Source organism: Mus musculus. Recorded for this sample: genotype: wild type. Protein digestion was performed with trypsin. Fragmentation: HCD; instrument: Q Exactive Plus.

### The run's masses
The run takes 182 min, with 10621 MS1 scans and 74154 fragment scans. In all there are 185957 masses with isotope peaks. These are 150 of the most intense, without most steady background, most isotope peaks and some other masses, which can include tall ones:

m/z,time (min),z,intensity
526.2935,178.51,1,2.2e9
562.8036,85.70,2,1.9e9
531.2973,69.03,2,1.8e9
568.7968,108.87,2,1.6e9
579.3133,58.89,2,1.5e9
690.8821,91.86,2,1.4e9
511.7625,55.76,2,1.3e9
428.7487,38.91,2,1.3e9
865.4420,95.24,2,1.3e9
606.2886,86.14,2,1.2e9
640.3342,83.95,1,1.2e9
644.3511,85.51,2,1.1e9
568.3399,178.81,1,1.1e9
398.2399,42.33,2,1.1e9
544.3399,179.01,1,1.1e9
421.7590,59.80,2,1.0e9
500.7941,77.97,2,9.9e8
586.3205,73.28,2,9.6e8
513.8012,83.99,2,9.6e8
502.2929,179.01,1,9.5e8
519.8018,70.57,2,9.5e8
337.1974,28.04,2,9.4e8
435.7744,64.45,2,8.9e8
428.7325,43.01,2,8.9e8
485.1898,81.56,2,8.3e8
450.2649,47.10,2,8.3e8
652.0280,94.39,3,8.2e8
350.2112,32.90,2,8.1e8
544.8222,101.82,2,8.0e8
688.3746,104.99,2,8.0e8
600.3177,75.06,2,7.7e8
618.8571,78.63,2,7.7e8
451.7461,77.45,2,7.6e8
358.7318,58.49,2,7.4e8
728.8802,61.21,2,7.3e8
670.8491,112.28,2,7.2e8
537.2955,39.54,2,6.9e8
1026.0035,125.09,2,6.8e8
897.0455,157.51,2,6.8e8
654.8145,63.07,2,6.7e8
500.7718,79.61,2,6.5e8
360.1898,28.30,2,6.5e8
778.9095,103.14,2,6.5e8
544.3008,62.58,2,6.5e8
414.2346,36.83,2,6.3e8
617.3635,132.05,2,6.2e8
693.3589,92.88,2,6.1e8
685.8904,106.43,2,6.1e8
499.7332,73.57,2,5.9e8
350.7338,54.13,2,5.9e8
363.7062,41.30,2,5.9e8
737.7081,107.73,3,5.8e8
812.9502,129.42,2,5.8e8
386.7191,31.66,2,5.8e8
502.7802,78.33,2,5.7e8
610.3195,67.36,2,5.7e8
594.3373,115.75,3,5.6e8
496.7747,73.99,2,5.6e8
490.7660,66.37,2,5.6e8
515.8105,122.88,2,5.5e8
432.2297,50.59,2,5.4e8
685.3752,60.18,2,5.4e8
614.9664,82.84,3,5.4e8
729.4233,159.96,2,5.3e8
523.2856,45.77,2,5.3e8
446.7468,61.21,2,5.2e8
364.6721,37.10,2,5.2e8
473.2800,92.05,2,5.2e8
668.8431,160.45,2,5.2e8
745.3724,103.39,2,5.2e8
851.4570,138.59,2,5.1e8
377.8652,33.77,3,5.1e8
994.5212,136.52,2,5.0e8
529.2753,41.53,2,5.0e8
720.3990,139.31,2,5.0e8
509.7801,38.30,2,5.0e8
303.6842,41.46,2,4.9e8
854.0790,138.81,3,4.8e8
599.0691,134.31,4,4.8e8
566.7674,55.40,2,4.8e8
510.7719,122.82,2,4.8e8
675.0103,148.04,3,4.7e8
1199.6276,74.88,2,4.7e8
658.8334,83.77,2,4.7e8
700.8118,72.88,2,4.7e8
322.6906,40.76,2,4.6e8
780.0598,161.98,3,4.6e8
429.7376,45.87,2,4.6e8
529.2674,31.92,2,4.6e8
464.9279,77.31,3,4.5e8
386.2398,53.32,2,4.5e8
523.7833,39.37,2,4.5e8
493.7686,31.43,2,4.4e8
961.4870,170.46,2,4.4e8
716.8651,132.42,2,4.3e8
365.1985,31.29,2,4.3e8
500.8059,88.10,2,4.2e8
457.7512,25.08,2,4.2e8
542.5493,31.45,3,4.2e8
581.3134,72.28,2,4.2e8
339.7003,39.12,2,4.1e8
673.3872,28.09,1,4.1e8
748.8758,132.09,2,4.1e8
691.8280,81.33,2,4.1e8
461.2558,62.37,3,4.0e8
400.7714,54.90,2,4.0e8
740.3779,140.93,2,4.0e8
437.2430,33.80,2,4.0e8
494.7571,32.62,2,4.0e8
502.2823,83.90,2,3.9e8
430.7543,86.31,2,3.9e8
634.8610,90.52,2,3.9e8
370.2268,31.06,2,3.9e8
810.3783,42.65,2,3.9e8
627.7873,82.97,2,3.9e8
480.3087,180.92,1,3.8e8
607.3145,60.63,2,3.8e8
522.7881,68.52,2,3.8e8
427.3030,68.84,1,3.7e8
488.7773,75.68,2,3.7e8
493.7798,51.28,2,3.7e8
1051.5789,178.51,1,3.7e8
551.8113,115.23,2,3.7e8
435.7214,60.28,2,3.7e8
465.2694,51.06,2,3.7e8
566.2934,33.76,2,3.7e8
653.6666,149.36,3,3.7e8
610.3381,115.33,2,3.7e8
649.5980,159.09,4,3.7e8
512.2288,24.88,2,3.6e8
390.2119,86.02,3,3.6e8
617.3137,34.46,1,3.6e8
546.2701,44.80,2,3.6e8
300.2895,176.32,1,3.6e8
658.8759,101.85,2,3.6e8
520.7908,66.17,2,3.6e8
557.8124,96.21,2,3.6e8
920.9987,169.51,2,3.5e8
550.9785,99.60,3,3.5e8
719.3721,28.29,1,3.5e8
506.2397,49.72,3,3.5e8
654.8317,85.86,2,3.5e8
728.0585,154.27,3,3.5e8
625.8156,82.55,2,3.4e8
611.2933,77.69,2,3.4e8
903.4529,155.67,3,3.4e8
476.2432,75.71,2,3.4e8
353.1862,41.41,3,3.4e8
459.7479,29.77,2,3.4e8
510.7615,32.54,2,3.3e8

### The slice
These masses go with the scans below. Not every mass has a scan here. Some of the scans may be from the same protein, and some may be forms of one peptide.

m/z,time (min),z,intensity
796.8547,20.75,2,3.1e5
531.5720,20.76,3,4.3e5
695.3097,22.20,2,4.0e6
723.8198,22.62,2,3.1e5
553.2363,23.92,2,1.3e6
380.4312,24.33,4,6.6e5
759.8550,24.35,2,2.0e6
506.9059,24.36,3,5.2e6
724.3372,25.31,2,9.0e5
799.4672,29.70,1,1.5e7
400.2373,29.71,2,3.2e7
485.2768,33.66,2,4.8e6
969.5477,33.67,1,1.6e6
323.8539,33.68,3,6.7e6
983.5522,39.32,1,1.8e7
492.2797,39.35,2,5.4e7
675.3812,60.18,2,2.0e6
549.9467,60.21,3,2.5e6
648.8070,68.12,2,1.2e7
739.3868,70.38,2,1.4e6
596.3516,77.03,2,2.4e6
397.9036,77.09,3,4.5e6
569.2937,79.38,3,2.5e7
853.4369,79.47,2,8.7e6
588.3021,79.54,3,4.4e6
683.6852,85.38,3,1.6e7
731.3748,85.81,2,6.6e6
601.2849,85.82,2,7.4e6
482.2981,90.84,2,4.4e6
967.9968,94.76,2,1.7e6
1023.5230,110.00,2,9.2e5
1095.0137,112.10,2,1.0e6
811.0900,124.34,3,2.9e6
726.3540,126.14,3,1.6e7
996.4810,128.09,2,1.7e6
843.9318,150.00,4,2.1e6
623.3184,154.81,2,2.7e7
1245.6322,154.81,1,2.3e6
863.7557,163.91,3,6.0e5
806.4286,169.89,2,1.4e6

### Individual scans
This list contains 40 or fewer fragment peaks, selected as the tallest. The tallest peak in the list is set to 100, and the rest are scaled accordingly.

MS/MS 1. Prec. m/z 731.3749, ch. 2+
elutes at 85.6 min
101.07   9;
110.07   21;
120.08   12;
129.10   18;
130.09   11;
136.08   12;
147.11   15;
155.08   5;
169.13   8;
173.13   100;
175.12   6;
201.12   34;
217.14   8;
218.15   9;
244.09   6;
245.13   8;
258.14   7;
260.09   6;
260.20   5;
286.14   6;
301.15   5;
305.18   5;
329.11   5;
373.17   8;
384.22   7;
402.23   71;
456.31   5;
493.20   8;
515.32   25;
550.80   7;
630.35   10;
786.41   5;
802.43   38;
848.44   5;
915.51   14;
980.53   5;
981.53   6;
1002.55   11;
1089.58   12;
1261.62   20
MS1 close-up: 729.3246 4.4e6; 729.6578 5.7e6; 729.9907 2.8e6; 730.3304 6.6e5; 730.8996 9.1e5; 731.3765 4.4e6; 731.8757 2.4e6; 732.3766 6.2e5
Possible peptides:
* SLGDSSLATDLPSAK (high)
Annotated peaks:
y1	147.11
y2	218.15
y3	305.18
y4	402.23
y5	515.32
y6	630.35
y8	802.43
y9	915.51
y10	1002.55
y11	1089.58
y13	1261.62
b2	201.12
b3	258.14
b4	373.17
y1-H2O	129.10
y1-NH3	130.09
y4-H2O	384.22
a2	173.13
internal GDS	260.09
internal LGD	286.14

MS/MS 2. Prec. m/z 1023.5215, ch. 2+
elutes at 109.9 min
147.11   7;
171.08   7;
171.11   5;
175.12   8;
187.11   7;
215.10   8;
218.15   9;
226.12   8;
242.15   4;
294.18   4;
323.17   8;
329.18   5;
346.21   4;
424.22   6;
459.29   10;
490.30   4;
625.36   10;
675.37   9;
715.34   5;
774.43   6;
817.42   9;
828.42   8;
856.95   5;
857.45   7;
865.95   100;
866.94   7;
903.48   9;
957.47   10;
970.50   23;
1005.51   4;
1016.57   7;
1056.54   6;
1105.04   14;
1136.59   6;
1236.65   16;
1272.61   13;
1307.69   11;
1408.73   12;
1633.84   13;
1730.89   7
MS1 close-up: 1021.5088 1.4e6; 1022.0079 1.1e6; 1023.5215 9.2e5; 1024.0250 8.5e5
Possible peptides:
* DVTPPQTAGYIEVTDLQAK (high)
Annotated peaks:
y1	147.11
y2	218.15
y3	346.21
y4	459.29
y6	675.37
y7	774.43
y8	903.48
y11	1236.65
y12	1307.69
y13	1408.73
y15	1633.84
y15++	817.42
y16	1730.89
y16++	865.95
b2	215.10
b12	1272.61
y3-NH3	329.18
y16-H2O++	856.95
y16-NH3++	857.45
a2	187.11
internal PQ	226.12
internal LQ	242.15
internal PPQ	323.17
internal TPPQ	424.22

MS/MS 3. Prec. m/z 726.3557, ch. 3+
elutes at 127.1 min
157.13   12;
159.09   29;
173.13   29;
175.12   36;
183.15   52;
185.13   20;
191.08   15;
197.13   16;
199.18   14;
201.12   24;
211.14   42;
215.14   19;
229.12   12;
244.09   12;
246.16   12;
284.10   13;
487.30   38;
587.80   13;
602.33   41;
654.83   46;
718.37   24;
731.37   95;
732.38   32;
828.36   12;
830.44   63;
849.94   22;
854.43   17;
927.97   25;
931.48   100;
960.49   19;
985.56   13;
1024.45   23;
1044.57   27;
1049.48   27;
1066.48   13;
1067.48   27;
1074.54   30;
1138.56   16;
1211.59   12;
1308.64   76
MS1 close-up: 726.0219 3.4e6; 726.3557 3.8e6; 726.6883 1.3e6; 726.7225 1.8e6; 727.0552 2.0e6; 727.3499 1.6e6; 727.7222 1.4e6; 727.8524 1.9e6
Possible peptides: unidentified
Some peaks fit a peptide that may have been co-isolated: WNTDNTLGTEITVEDQLAR (3+), giving y1 175.12, y2 246.16, y4 487.30, y5 602.33, y6 731.37, y7 830.44, y8 931.48, y9 1044.57

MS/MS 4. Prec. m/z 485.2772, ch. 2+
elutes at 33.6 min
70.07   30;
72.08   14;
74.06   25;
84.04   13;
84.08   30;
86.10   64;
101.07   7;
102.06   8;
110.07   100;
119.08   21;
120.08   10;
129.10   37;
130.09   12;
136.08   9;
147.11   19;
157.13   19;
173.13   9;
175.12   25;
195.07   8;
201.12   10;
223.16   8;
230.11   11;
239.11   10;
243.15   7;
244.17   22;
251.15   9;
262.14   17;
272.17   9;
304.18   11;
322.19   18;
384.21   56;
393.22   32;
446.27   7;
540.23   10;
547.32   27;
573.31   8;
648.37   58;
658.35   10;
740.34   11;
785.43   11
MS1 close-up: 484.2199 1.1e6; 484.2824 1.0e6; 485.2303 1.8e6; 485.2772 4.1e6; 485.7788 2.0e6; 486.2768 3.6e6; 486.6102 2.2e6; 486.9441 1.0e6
Possible peptides:
* ALHTTASLR (high)
Annotated peaks:
y1	175.12
y4	446.27
y5	547.32
y6	648.37
y7	785.43
y7++	393.22
b3	322.19
y7-H2O++	384.21
b3-H2O	304.18
a2	157.13
internal SL-CO	173.13
internal SL	201.12
internal LH-CO	223.16
internal HT	239.11
internal LH	251.15
T immonium	74.06
L/I immonium	86.10
H immonium	110.07

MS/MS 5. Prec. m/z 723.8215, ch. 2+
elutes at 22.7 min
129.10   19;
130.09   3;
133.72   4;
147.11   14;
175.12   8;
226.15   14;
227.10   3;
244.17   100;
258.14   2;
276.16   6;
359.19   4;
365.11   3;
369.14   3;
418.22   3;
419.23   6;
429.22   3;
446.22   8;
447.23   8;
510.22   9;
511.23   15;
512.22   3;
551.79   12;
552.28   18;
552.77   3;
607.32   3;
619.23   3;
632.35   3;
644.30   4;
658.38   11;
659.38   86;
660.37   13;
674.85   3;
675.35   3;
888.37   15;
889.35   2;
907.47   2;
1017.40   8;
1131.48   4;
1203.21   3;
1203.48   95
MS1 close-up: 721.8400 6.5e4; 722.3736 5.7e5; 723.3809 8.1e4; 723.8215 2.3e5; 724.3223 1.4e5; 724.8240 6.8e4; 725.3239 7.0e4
Possible peptides:
* [Carbamidomethyl]-RTAEEEDEADPK (low)
Annotated peaks:
y1	147.11
y2	244.17
y3	359.19
b5	644.30
b7	888.37
b8	1017.40
b10	1203.48
y1-H2O	129.10
y1-NH3	130.09
y2-H2O	226.15

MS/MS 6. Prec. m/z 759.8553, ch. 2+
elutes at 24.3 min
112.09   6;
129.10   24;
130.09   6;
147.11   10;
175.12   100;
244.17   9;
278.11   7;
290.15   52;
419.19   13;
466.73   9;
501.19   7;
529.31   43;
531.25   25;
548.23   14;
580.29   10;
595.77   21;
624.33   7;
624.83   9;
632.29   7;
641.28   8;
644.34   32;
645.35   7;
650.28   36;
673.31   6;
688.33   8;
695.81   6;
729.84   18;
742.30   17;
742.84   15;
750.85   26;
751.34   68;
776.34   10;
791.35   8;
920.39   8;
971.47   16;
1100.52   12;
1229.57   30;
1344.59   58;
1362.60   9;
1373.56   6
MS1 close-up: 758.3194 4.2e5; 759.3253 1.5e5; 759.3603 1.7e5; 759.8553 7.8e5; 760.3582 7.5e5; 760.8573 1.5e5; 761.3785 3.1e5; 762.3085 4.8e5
Possible peptides:
* KAEEERVEEEDR (high)
Annotated peaks:
y1	175.12
y2	290.15
y3	419.19
y4	548.23
y6	776.34
y7++	466.73
y8++	531.25
y9++	595.77
y11++	695.81
b8	971.47
b9	1100.52
b10	1229.57
b11	1344.59
parent-H2O++	750.85
parent-NH3++	751.34
R-NH3 immonium	112.09

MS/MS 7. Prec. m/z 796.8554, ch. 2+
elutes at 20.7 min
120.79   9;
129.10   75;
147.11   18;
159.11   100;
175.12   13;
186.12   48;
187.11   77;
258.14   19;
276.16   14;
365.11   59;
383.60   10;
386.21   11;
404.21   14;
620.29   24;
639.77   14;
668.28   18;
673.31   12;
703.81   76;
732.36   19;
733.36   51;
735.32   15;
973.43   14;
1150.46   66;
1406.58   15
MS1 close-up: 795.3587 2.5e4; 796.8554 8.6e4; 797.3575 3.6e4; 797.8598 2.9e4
Possible peptides:
* SVAGKDDNADTDQEK (high)
Annotated peaks:
y1	147.11
y2	276.16
y3	404.21
y5	620.29
y6	735.32
y10	1150.46
y11++	639.77
y12++	668.28
y13	1406.58
y13++	703.81
b2	187.11
b3	258.14
b7	673.31
b10	973.43
y1-H2O	129.10
y3-H2O	386.21
a2	159.11
internal GK	186.12

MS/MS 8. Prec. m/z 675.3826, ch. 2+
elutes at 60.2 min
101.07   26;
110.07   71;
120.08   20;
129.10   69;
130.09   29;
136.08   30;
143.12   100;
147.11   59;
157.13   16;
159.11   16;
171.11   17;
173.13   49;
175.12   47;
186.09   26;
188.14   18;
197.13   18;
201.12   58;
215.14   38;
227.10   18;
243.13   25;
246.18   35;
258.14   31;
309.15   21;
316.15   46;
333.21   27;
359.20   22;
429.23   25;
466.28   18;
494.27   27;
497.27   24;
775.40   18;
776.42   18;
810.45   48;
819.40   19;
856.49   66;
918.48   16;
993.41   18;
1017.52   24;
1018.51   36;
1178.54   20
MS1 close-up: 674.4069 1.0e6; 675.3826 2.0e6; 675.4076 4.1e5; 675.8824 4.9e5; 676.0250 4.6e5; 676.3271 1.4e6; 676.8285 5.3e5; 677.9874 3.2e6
Possible peptides:
* SLGVHPNNVVSVK (high)
Annotated peaks:
y1	147.11
y2	246.18
y3	333.21
y8	856.49
y9++	497.27
b2	201.12
b3	258.14
b5	494.27
b8	819.40
b9	918.48
y1-H2O	129.10
y1-NH3	130.09
a2	173.13
a5	466.28
H immonium	110.07

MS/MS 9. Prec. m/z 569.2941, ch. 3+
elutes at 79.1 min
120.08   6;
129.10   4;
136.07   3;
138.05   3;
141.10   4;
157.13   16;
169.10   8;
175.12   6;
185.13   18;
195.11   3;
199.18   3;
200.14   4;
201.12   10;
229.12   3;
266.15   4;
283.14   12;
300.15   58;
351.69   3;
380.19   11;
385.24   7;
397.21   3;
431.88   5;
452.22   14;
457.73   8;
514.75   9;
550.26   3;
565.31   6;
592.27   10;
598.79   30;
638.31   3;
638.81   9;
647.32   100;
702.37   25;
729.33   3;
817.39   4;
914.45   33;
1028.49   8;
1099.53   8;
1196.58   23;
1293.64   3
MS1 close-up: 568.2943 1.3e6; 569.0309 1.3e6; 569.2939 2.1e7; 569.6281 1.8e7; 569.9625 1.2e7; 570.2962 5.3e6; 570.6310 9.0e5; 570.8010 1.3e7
Possible peptides:
* IADLPPANPDHIGGYR (high)
Annotated peaks:
y1	175.12
y4	452.22
y5	565.31
y6	702.37
y6++	351.69
y7	817.39
y8	914.45
y8++	457.73
y9	1028.49
y9++	514.75
y10	1099.53
y10++	550.26
y11	1196.58
y11++	598.79
y12	1293.64
y12++	647.32
b2	185.13
b3	300.15
y12-H2O++	638.31
y12-NH3++	638.81
a2	157.13
internal PA-CO	141.10
internal PA	169.10
internal PP	195.11
internal DL-CO	201.12
internal DL	229.12
internal PPA	266.15
internal PAN	283.14
internal PPAN	380.19
internal ADLP	397.21
internal PPANPD	592.27
Y immonium	136.07

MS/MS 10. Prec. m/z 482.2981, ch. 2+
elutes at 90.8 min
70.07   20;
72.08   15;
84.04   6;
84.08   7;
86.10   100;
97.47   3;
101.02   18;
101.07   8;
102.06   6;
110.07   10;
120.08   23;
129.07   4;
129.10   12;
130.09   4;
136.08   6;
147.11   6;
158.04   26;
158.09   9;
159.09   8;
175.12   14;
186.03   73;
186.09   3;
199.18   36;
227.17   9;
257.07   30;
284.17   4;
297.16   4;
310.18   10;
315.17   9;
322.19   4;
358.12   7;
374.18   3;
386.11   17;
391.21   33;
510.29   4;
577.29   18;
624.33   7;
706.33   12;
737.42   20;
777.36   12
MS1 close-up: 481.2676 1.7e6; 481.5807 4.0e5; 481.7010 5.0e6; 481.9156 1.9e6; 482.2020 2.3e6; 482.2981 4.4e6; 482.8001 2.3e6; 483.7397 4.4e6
Possible peptides:
* LIINSLYK (high)
Annotated peaks:
y1	147.11
y2	310.18
y4	510.29
y5	624.33
y6	737.42
b2	227.17
y1-H2O	129.10
y1-NH3	130.09
a2	199.18
internal INS-H2O	297.16
internal INS	315.17
K-NH3 immonium	84.08
L/I immonium	86.10
Y immonium	136.08

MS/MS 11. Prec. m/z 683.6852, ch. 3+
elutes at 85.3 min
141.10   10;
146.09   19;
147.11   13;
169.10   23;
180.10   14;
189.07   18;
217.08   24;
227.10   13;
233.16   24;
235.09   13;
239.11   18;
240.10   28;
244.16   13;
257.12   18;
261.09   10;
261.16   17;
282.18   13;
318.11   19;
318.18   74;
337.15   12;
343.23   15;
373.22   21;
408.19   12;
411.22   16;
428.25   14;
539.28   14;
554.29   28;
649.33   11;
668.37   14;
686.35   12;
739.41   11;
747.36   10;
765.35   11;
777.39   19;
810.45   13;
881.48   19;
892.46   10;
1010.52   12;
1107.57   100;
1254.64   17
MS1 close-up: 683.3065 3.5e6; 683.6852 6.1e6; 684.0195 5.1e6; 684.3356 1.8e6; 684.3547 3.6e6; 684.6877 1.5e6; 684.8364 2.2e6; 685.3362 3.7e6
Possible peptides:
* QQPALEQFPEAAAHSTPVK (high)
Annotated peaks:
y1	147.11
y3	343.23
y6	668.37
y7	739.41
y8	810.45
y9	881.48
y10	1010.52
y11	1107.57
y11++	554.29
y12	1254.64
b2	257.12
b2-H2O	239.11
b2-NH3	240.10
b3-NH3	337.15
b4-NH3	408.19
b6-H2O	649.33
b7-H2O	777.39
internal PA-CO	141.10
internal PA	169.10
internal PE	227.10
internal PAL	282.18
internal PALE	411.22
internal PALEQ	539.28
internal PALEQF	686.35

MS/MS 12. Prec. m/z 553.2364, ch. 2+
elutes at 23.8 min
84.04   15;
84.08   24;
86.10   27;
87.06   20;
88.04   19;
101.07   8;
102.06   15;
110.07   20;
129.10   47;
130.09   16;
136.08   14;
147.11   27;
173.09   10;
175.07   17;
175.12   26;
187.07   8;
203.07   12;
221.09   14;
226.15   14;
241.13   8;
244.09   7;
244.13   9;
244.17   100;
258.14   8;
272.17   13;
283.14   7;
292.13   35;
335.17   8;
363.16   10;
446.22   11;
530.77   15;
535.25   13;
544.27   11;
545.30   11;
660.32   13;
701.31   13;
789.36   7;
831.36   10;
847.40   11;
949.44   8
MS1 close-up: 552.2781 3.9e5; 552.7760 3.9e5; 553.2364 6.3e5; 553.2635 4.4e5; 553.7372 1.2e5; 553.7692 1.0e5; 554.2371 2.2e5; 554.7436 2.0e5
Possible peptides:
* DSNEDVSDPK (high)
Annotated peaks:
y1	147.11
y2	244.17
y4	446.22
y5	545.30
y6	660.32
y7	789.36
b2	203.07
y1-H2O	129.10
y1-NH3	130.09
y2-H2O	226.15
a1	88.04
a2	175.07
E-H2O immonium	84.04
K-NH3 immonium	84.08
N immonium	87.06
E immonium	102.06

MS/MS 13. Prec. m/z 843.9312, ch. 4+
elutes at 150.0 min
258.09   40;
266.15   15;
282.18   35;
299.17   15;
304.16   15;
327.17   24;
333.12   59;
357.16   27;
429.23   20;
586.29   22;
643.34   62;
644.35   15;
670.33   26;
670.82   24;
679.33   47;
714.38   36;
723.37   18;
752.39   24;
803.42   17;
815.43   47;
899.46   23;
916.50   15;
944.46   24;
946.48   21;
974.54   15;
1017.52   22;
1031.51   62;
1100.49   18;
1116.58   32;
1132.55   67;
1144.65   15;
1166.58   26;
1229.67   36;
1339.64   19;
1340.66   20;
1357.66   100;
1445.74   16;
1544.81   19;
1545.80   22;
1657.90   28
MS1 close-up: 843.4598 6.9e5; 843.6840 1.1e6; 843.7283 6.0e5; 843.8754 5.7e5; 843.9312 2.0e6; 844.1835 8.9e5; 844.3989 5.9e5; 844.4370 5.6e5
Possible peptides:
* VTVEPSPELHVWAVLPC[Carbamidomethyl]VPQTSETAPLEER with an M+2 precursor (fairly high)
Annotated peaks:
y2	304.16
y5	643.34
y6	714.38
y7	815.43
y8	944.46
y9	1031.51
y10	1132.55
y12	1357.66
y12++	679.33
b4	429.23
b13	1445.74
b13++	723.37
b14	1544.81
b15	1657.90
y12-H2O	1339.64
y12-H2O++	670.33
y12-NH3++	670.82
b3-H2O	282.18
internal PC[Carbamidomethyl]	258.09
internal PQT	327.17
internal PC[Carbamidomethyl]V	357.16
b14 M+1	1545.80

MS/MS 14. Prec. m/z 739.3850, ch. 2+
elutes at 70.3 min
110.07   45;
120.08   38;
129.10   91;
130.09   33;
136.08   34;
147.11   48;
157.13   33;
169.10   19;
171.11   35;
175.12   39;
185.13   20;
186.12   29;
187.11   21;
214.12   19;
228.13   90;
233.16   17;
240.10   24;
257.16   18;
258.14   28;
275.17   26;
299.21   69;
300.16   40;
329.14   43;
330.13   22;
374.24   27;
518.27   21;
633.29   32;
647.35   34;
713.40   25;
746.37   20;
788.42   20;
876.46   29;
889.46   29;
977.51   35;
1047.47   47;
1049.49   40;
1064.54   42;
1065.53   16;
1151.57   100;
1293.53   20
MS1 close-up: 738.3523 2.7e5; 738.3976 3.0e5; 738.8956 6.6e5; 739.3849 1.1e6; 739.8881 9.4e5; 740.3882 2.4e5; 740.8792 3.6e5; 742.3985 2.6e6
Possible peptides:
* IGGVSSTTQSWVQK (high)
Annotated peaks:
y1	147.11
y2	275.17
y3	374.24
y5	647.35
y7	876.46
y8	977.51
y9	1064.54
y10	1151.57
b2	171.11
b3	228.13
y1-H2O	129.10
y1-NH3	130.09
y2-H2O	257.16
y2-NH3	258.14
internal GGV	214.12

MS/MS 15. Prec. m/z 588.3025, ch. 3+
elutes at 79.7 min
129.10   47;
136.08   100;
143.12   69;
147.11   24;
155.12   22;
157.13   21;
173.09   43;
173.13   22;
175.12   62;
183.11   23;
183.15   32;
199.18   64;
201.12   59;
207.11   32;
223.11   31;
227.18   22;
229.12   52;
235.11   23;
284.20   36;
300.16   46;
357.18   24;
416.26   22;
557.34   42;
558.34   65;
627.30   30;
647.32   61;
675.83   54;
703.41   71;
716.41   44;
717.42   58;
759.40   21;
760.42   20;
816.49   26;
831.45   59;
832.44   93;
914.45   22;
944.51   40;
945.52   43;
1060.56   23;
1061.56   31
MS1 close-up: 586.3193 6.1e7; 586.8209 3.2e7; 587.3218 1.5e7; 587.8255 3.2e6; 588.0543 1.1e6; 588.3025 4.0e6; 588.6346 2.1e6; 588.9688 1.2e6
Possible peptides:
* IADLPPANPDH[Carbamidomethyl]IGGYR (very low)
Annotated peaks:
y1	175.12
y6	759.40
y11++	627.30
y12++	675.83
b3	300.16
a2	157.13
Y immonium	136.08

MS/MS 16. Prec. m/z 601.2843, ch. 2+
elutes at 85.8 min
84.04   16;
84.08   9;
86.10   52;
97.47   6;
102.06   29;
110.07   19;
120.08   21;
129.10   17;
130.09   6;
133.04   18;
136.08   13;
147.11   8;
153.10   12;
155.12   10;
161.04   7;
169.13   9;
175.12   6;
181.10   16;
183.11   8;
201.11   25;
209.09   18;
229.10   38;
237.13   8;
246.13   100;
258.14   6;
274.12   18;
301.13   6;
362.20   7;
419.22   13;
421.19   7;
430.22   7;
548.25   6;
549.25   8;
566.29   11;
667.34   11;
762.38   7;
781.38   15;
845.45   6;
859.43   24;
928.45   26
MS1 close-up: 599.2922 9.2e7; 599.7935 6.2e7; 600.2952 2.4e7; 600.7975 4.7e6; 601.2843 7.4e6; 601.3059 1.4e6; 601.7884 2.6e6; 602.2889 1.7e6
Possible peptides:
* C[Carbamidomethyl]LFNTFGSQK (high)
Annotated peaks:
y1	147.11
y3	362.20
y4	419.22
y5	566.29
y6	667.34
y7	781.38
y8	928.45
b2	274.12
b3	421.19
y1-H2O	129.10
y1-NH3	130.09
y2-NH3	258.14
a1	133.04
a2	246.13
Q-NH3 immonium	84.04
K-NH3 immonium	84.08
L/I immonium	86.10
F immonium	120.08

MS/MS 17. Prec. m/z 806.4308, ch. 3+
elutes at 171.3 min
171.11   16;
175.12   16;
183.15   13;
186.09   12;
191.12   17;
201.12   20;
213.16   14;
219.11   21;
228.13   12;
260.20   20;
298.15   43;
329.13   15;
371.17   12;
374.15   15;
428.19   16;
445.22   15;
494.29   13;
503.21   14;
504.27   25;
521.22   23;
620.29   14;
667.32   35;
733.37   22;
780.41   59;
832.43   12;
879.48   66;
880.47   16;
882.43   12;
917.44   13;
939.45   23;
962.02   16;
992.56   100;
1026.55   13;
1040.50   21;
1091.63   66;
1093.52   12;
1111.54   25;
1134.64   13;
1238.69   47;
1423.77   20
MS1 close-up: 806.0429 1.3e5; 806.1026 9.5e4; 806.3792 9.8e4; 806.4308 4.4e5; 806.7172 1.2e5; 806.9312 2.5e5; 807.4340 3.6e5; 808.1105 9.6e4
Possible peptides:
* FAFQ[Deamidated]AEVNRMMKLIINSLYK (very low)
* VADFGLVRPLGGARGRYVM[Oxidation]GGPR (very low)
* FAFQAEVN[Deamidated]RMMKLIINSLYK (very low)
* FAFQAEVNRMMKLIIN[Deamidated]SLYK (very low)
Annotated peaks for the first candidate:
y16++	962.02
y17++	1026.55
b2	219.11
b14-NH3++	832.43
a2	191.12

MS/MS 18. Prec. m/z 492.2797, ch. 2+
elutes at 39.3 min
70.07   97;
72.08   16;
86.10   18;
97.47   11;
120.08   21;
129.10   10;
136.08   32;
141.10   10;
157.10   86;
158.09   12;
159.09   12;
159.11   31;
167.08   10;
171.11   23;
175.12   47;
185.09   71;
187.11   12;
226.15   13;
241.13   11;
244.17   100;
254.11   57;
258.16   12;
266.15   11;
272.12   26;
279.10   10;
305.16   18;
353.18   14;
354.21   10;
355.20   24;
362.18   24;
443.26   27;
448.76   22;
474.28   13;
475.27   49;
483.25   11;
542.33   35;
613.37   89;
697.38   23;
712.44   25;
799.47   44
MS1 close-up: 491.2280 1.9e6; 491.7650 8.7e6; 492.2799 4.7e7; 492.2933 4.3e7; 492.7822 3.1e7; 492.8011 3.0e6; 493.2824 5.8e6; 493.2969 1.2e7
Possible peptides:
* SPSVAVAQPK (high)
Annotated peaks:
y2	244.17
y4	443.26
y5	542.33
y6	613.37
y7	712.44
y8	799.47
y9++	448.76
b2	185.09
b3	272.12
y1-H2O	129.10
y2-H2O	226.15
y3-H2O	354.21
y3-NH3	355.20
b2-H2O	167.08
b3-H2O	254.11
b4-H2O	353.18
a2	157.10
internal SV-CO	159.11
internal VA	171.11
internal SV	187.11
P immonium	70.07
V immonium	72.08

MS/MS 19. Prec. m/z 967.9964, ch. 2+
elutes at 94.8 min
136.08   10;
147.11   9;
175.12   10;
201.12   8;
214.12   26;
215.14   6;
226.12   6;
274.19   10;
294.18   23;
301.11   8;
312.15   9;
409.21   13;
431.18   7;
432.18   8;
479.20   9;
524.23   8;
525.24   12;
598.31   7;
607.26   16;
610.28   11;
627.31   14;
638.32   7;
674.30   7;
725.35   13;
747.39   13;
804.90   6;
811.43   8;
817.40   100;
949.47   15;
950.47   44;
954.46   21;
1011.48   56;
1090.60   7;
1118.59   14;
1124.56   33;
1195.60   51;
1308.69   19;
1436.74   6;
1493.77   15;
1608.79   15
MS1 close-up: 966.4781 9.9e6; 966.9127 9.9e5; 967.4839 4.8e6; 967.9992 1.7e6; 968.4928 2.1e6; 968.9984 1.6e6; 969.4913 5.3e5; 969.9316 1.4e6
Possible peptides:
* VNIDGGAIALGHPLGASGC[Carbamidomethyl]R (high)
Annotated peaks:
y1	175.12
y4	479.20
y6	607.26
y8	817.40
y9	954.46
y10	1011.48
y11	1124.56
y12	1195.60
y12++	598.31
y13	1308.69
y15	1436.74
y16	1493.77
y16++	747.39
y17	1608.79
y17++	804.90
b2	214.12
b7	627.31
b9	811.43
b12	1118.59
b7-NH3	610.28
a12	1090.60
internal DGGA	301.11

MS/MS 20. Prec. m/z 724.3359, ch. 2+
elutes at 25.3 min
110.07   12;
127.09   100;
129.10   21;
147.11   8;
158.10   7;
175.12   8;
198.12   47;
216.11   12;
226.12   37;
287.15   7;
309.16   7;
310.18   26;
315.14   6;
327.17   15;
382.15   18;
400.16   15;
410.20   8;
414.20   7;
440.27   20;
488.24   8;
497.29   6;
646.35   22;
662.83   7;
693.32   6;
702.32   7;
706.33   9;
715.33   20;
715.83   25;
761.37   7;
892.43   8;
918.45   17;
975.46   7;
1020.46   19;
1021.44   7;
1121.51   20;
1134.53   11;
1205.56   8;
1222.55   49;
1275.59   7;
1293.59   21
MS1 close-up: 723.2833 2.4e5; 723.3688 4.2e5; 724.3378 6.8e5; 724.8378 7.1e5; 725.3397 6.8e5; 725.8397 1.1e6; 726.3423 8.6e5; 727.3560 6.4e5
Possible peptides: no peptide assigned

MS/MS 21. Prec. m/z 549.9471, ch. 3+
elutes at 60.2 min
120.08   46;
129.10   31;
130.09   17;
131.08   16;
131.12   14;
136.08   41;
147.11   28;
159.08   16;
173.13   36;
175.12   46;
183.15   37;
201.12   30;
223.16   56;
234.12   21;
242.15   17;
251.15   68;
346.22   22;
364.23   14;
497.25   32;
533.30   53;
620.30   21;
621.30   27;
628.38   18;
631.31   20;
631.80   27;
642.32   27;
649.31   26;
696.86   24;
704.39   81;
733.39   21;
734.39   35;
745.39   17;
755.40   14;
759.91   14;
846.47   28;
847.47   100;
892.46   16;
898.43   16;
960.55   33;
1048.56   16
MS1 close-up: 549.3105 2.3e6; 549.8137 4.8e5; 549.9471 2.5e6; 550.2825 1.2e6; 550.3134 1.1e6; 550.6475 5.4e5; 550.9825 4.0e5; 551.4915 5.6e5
Possible peptides:
* ASPLQC[Carbamidomethyl]VHIAEGHTK (fairly high)
Annotated peaks:
y1	147.11
y6	642.32
y7	755.40
y8	892.46
y12++	696.86
y13++	745.39
y13+++	497.25
b2	159.08
y1-H2O	129.10
y1-NH3	130.09
y11-H2O++	631.31
y11-NH3++	631.80
a2	131.08
Probable co-eluting peptide: HLIIGVSSDR (2+), giving y1 175.12, b2 251.15, b3 364.23, y6 620.30, y7 733.39, y8 846.47

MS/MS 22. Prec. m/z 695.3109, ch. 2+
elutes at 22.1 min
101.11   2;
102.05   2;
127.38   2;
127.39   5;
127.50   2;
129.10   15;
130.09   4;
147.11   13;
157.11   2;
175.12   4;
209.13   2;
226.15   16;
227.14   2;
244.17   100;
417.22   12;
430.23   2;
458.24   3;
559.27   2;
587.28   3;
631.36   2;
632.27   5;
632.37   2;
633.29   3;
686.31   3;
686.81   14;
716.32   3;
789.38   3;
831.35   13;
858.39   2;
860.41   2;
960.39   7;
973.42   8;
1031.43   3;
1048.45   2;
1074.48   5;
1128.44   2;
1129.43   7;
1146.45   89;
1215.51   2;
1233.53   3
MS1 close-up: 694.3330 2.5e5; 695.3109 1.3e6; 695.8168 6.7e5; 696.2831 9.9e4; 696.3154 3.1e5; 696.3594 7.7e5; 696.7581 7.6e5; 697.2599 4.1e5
Possible peptides:
* RTAEEEDEADPK (high)
Annotated peaks:
y1	147.11
y2	244.17
y4	430.23
y5	559.27
y11	1233.53
b4	458.24
b5	587.28
b6	716.32
b7	831.35
b8	960.39
b9	1031.43
b10	1146.45
y1-H2O	129.10
y1-NH3	130.09
y2-H2O	226.15
y2-NH3	227.14
y11-H2O	1215.51
b10-H2O	1128.44
b10-NH3	1129.43
parent-H2O++	686.31
parent-NH3++	686.81
K immonium	101.11
E immonium	102.05

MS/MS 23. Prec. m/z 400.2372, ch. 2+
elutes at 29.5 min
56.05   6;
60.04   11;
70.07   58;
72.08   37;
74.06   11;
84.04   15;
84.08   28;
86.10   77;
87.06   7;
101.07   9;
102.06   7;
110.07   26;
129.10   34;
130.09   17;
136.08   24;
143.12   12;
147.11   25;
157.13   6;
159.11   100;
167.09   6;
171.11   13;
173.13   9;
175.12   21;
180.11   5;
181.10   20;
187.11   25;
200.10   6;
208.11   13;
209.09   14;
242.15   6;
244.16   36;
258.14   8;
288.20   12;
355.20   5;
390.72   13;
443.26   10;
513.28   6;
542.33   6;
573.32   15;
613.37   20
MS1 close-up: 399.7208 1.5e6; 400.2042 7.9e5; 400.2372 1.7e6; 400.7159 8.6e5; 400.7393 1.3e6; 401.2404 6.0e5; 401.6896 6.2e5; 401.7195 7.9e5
Compared with scan 18, the neutral mass is about 184.09 Da lighter. Shared peaks include that scan's y2, y4, y5 and y6.
Possible peptides:
* SVAVAQPK (high)
Annotated peaks:
y1	147.11
y2	244.16
y4	443.26
y5	542.33
y6	613.37
b2	187.11
b3	258.14
y1-H2O	129.10
y1-NH3	130.09
y3-NH3	355.20
a1	60.04
a2	159.11
internal VA-CO	143.12
internal VA	171.11
internal AQ	200.10
internal AVA	242.15
P immonium	70.07
V immonium	72.08
Q-NH3 immonium	84.04
K-NH3 immonium	84.08
Q immonium	101.07

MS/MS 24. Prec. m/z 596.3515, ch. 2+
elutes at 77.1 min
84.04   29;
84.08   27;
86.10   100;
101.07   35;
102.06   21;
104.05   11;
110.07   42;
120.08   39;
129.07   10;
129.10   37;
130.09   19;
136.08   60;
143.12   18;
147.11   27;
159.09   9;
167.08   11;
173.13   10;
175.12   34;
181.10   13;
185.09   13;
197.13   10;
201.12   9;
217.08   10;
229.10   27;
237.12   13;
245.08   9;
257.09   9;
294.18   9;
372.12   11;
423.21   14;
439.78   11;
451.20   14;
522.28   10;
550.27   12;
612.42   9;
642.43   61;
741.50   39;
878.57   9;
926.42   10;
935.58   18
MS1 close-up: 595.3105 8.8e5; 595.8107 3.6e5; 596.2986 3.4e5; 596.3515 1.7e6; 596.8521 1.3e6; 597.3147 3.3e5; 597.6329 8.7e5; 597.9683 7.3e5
Possible peptides:
* AGQGHVGLALLR (high)
Annotated peaks:
y1	175.12
y6	642.43
y7	741.50
y8++	439.78
y9	935.58
b2	129.07
b5	451.20
b6	550.27
a2	101.07
a5	423.21
a6	522.28
Q-NH3 immonium	84.04
L/I immonium	86.10
H immonium	110.07

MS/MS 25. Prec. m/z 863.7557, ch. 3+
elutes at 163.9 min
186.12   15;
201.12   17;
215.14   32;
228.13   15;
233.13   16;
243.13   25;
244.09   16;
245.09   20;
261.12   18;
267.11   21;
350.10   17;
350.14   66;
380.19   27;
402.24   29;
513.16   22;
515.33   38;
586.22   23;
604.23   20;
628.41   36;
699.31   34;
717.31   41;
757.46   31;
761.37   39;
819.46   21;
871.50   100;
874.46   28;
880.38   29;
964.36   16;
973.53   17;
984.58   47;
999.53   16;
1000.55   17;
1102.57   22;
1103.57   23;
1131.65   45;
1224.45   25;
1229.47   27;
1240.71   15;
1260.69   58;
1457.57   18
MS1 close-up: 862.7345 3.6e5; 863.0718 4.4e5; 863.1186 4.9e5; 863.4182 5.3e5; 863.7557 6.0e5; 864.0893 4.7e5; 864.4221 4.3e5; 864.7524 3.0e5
Possible peptides:
* SHDYTIYSM[Oxidation]DVEFINEILNIR with an M+1 precursor (high)
Annotated peaks:
y3	402.24
y4	515.33
y5	628.41
y6	757.46
y7	871.50
y8	984.58
y9	1131.65
y10	1260.69
b5	604.23
b6	717.31
b7	880.38
b10	1229.47
b12	1457.57
b5-H2O	586.22
b6-H2O	699.31
internal TI	215.14
internal IN	228.13
internal EI	243.13
internal NE	244.09
internal SM[Oxidation]D	350.10
internal YSM[Oxidation]D	513.16

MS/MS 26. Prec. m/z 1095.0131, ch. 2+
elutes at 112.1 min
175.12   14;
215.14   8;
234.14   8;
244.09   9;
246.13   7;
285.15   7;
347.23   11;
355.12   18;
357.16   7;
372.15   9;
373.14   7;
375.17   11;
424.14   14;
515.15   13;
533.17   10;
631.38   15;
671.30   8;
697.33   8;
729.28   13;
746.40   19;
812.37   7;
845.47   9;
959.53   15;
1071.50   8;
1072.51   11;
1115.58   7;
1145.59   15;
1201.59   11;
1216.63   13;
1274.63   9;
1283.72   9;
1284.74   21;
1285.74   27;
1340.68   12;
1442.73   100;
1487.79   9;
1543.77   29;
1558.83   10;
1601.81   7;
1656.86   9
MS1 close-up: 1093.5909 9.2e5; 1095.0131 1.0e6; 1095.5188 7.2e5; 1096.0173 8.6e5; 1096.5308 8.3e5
Possible peptides:
* EDQC[Carbamidomethyl]LTPEAWNVDQGVISK (high)
Annotated peaks:
y2	234.14
y3	347.23
y6	631.38
y7	746.40
y8	845.47
y10	1145.59
y11	1216.63
y13	1442.73
y14	1543.77
y15	1656.86
b3	373.14
b4	533.17
b3-H2O	355.12
b4-H2O	515.15
b6-H2O	729.28
internal LT	215.14
internal DQ	244.09
internal QGV	285.15
internal C[Carbamidomethyl]LT	375.17
internal PEAWNV	697.33

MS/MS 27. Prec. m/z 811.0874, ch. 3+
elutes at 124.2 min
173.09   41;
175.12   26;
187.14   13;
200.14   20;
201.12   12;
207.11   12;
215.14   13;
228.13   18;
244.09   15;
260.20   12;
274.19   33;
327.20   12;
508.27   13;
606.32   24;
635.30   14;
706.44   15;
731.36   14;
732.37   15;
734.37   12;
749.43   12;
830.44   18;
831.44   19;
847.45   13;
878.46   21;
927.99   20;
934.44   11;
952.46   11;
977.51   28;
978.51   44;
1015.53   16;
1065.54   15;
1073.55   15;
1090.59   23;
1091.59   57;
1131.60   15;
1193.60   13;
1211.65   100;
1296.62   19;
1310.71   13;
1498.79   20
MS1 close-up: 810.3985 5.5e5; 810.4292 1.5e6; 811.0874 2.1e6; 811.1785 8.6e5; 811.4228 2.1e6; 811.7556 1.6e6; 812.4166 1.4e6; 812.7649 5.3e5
Possible peptides:
* TAIGSFN[Deamidated]GALSTVPVHEMGTTVIK (fairly high)
Annotated peaks:
y2	260.20
y7	749.43
y8	878.46
y9	1015.53
y9++	508.27
y11	1211.65
y11++	606.32
y12	1310.71
y14	1498.79
y18++	927.99
y21++	1073.55
b2	173.09
internal N[Deamidated]GA	244.09

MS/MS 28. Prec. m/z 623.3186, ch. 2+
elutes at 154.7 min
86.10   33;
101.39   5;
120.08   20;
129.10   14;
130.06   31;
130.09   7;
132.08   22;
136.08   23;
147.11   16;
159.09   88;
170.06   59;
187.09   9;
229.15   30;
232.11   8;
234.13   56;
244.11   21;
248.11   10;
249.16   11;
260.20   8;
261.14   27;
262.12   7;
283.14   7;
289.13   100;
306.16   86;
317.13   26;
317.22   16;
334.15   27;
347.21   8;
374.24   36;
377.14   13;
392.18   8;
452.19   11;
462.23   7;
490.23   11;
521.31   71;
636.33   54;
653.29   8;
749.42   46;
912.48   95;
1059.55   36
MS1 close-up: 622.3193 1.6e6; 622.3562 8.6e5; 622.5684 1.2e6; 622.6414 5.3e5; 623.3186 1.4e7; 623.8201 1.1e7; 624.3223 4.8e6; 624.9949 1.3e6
Possible peptides:
* WFYIDFGGLK (high)
Annotated peaks:
y1	147.11
y2	260.20
y3	317.22
y4	374.24
y5	521.31
y6	636.33
y7	749.42
y8	912.48
y9	1059.55
b2	334.15
y1-H2O	129.10
y1-NH3	130.09
a2	306.16
internal FGG	262.12
internal DFGG	377.14
internal YID	392.18
L/I immonium	86.10
F immonium	120.08
Y immonium	136.08
W immonium	159.09

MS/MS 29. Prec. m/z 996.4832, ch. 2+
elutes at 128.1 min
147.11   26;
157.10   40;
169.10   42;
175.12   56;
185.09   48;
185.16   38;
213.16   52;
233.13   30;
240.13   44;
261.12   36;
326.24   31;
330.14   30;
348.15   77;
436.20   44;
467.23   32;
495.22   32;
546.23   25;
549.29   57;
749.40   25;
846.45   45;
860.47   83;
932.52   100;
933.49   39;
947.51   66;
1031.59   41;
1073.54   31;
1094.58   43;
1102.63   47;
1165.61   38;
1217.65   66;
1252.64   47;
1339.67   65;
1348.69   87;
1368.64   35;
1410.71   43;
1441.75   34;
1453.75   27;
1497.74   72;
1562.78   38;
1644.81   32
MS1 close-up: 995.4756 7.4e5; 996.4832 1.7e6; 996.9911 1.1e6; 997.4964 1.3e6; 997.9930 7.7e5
Possible peptides:
* SPYFSASSAFSPTILSSDK (high)
Annotated peaks:
y1	147.11
y4	436.20
y5	549.29
y8	860.47
y9	947.51
y10	1094.58
y11	1165.61
y12	1252.64
y13	1339.67
y14	1410.71
y15	1497.74
y16	1644.81
b2	185.09
b3	348.15
b3-H2O	330.14
a2	157.10
internal PY-CO	233.13
internal PY	261.12
Probable co-eluting peptide: TESIDVMDAVGSNIVVSTR (2+), giving y1 175.12, y9 932.52, y10 1031.59, y11 1102.63, y12 1217.65, y13 1348.69, y15 1562.78

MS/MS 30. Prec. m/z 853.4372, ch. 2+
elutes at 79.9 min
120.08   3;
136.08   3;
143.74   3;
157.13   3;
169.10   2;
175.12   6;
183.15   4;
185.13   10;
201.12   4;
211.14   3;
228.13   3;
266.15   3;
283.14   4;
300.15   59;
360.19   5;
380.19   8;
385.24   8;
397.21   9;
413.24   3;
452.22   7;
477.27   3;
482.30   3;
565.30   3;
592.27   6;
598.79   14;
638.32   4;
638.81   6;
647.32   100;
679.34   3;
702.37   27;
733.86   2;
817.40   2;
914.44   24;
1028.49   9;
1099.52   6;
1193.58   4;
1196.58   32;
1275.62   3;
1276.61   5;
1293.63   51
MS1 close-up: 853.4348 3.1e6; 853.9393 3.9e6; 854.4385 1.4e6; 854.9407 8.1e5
Same neutral mass as scan 9, in a different charge state. Recurring here: scan 9's y6, y8, y9, y10, y11, y11++, y12 and y12++.
Possible peptides:
* IADLPPANPDHIGGYR (high)
Annotated peaks:
y1	175.12
y4	452.22
y5	565.30
y6	702.37
y8	914.44
y9	1028.49
y10	1099.52
y11	1196.58
y11++	598.79
y12	1293.63
y12++	647.32
b2	185.13
b3	300.15
b4	413.24
y12-H2O	1275.62
y12-NH3	1276.61
y12-H2O++	638.32
y12-NH3++	638.81
a2	157.13
a4	385.24
internal PA	169.10
internal LP-CO	183.15
internal LP	211.14
internal IGG	228.13
internal PPA	266.15
internal PAN	283.14
internal PPAN	380.19
internal ADLP	397.21
internal PPANPD	592.27
Y immonium	136.08

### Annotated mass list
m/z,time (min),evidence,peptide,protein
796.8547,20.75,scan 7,SVAGKDDNADTDQEK,Kif21a
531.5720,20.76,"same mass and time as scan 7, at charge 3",SVAGKDDNADTDQEK,Kif21a
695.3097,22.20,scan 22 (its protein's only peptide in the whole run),RTAEEEDEADPK,Ptms (rests on one peptide)
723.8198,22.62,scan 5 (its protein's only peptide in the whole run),[Carbamidomethyl]-RTAEEEDEADPK (uncertain),"Ptms, if the peptide is right (rests on one peptide)"
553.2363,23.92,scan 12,DSNEDVSDPK,Vwa8
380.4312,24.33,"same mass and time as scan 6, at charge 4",KAEEERVEEEDR,Epb41l3
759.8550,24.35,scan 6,KAEEERVEEEDR,Epb41l3
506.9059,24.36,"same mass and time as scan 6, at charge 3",KAEEERVEEEDR,Epb41l3
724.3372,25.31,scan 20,unlabelled,-
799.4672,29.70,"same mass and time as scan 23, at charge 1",SVAVAQPK,Slc25a12
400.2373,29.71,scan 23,SVAVAQPK,Slc25a12
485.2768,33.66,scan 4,ALHTTASLR,Cd200
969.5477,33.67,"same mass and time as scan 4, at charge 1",ALHTTASLR,Cd200
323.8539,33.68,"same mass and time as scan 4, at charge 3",ALHTTASLR,Cd200
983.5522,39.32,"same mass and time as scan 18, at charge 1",SPSVAVAQPK,Slc25a12
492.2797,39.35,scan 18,SPSVAVAQPK,Slc25a12
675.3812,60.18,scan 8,SLGVHPNNVVSVK,Kif21a
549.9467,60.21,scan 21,ASPLQC[Carbamidomethyl]VHIAEGHTK,Kif21a
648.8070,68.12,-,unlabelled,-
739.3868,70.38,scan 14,IGGVSSTTQSWVQK,Epb41l3
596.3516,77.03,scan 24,AGQGHVGLALLR,Iba57
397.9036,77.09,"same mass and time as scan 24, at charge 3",AGQGHVGLALLR,Iba57
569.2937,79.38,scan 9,IADLPPANPDHIGGYR,Slc25a12
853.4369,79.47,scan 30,IADLPPANPDHIGGYR,Slc25a12
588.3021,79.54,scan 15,IADLPPANPDH[Carbamidomethyl]IGGYR (only a guess),"Slc25a12, if the peptide is right"
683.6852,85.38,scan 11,QQPALEQFPEAAAHSTPVK,Epb41l3
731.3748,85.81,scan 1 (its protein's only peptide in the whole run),SLGDSSLATDLPSAK,Ank2 (or a close relative) (rests on one peptide)
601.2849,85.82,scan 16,C[Carbamidomethyl]LFNTFGSQK,Cd200
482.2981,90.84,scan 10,LIINSLYK,Hsp90b1
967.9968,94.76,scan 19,VNIDGGAIALGHPLGASGC[Carbamidomethyl]R,Acat2
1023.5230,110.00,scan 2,DVTPPQTAGYIEVTDLQAK,Vwa8
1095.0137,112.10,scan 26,EDQC[Carbamidomethyl]LTPEAWNVDQGVISK,Strn
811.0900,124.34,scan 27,TAIGSFN[Deamidated]GALSTVPVHEMGTTVIK,Acat2
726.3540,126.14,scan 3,unlabelled,-
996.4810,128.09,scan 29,SPYFSASSAFSPTILSSDK,Kif21a
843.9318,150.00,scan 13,VTVEPSPELHVWAVLPC[Carbamidomethyl]VPQTSETAPLEER with an M+2 precursor,Iba57
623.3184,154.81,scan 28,WFYIDFGGLK,Slc25a12
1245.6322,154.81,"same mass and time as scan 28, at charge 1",WFYIDFGGLK,Slc25a12
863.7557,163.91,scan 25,SHDYTIYSM[Oxidation]DVEFINEILNIR with an M+1 precursor,Uncharacterized protein (Q3UM69)
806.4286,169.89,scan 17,FAFQ[Deamidated]AEVNRMMKLIINSLYK (only a guess),"Hsp90b1, if the peptide is right"

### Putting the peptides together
- Scans 2 and 12: 2 peptides of von Willebrand factor A domain-containing protein 8 (Vwa8, Q8CC88). These scans cover residues 1442-1460 and 1543-1552 of its 1905 residues.
- Scans 4 and 16: 2 peptides of OX-2 membrane glycoprotein (Cd200, O54901). These scans cover residues 42-50 and 121-130 of its 278 residues.
- Scans 6, 11 and 14: 3 peptides of Band 4.1-like protein 3 (Epb41l3, Q9WV92). These scans cover residues 49-67, 499-510 and 651-664 of its 929 residues.
- Scans 7, 8, 21 and 29: 4 peptides of Kinesin-like protein KIF21A (Kif21a, Q9QXL2). These scans cover residues 514-532, 571-585, 1332-1346 and 1380-1392 of its 1672 residues.
- Scans 9, 18, 23, 28 and 30: 4 peptides of Electrogenic aspartate/glutamate antiporter SLC25A12, mitochondrial (Slc25a12, Q8BH59). These scans cover residues 604-613, 625-640 and 662-671 of its 677 residues. Scan 15 may belong here too.
- Scans 13 and 24: 2 peptides of Iron-sulfur cluster assembly factor IBA57, mitochondrial (Iba57, Q8CAK1). These scans cover residues 150-179 and 314-325 of its 358 residues.
- Scans 19 and 27: 2 peptides of Acetyl-CoA acetyltransferase, cytosolic (Acat2, Q8CAY6). These scans cover residues 16-39 and 342-361 of its 397 residues.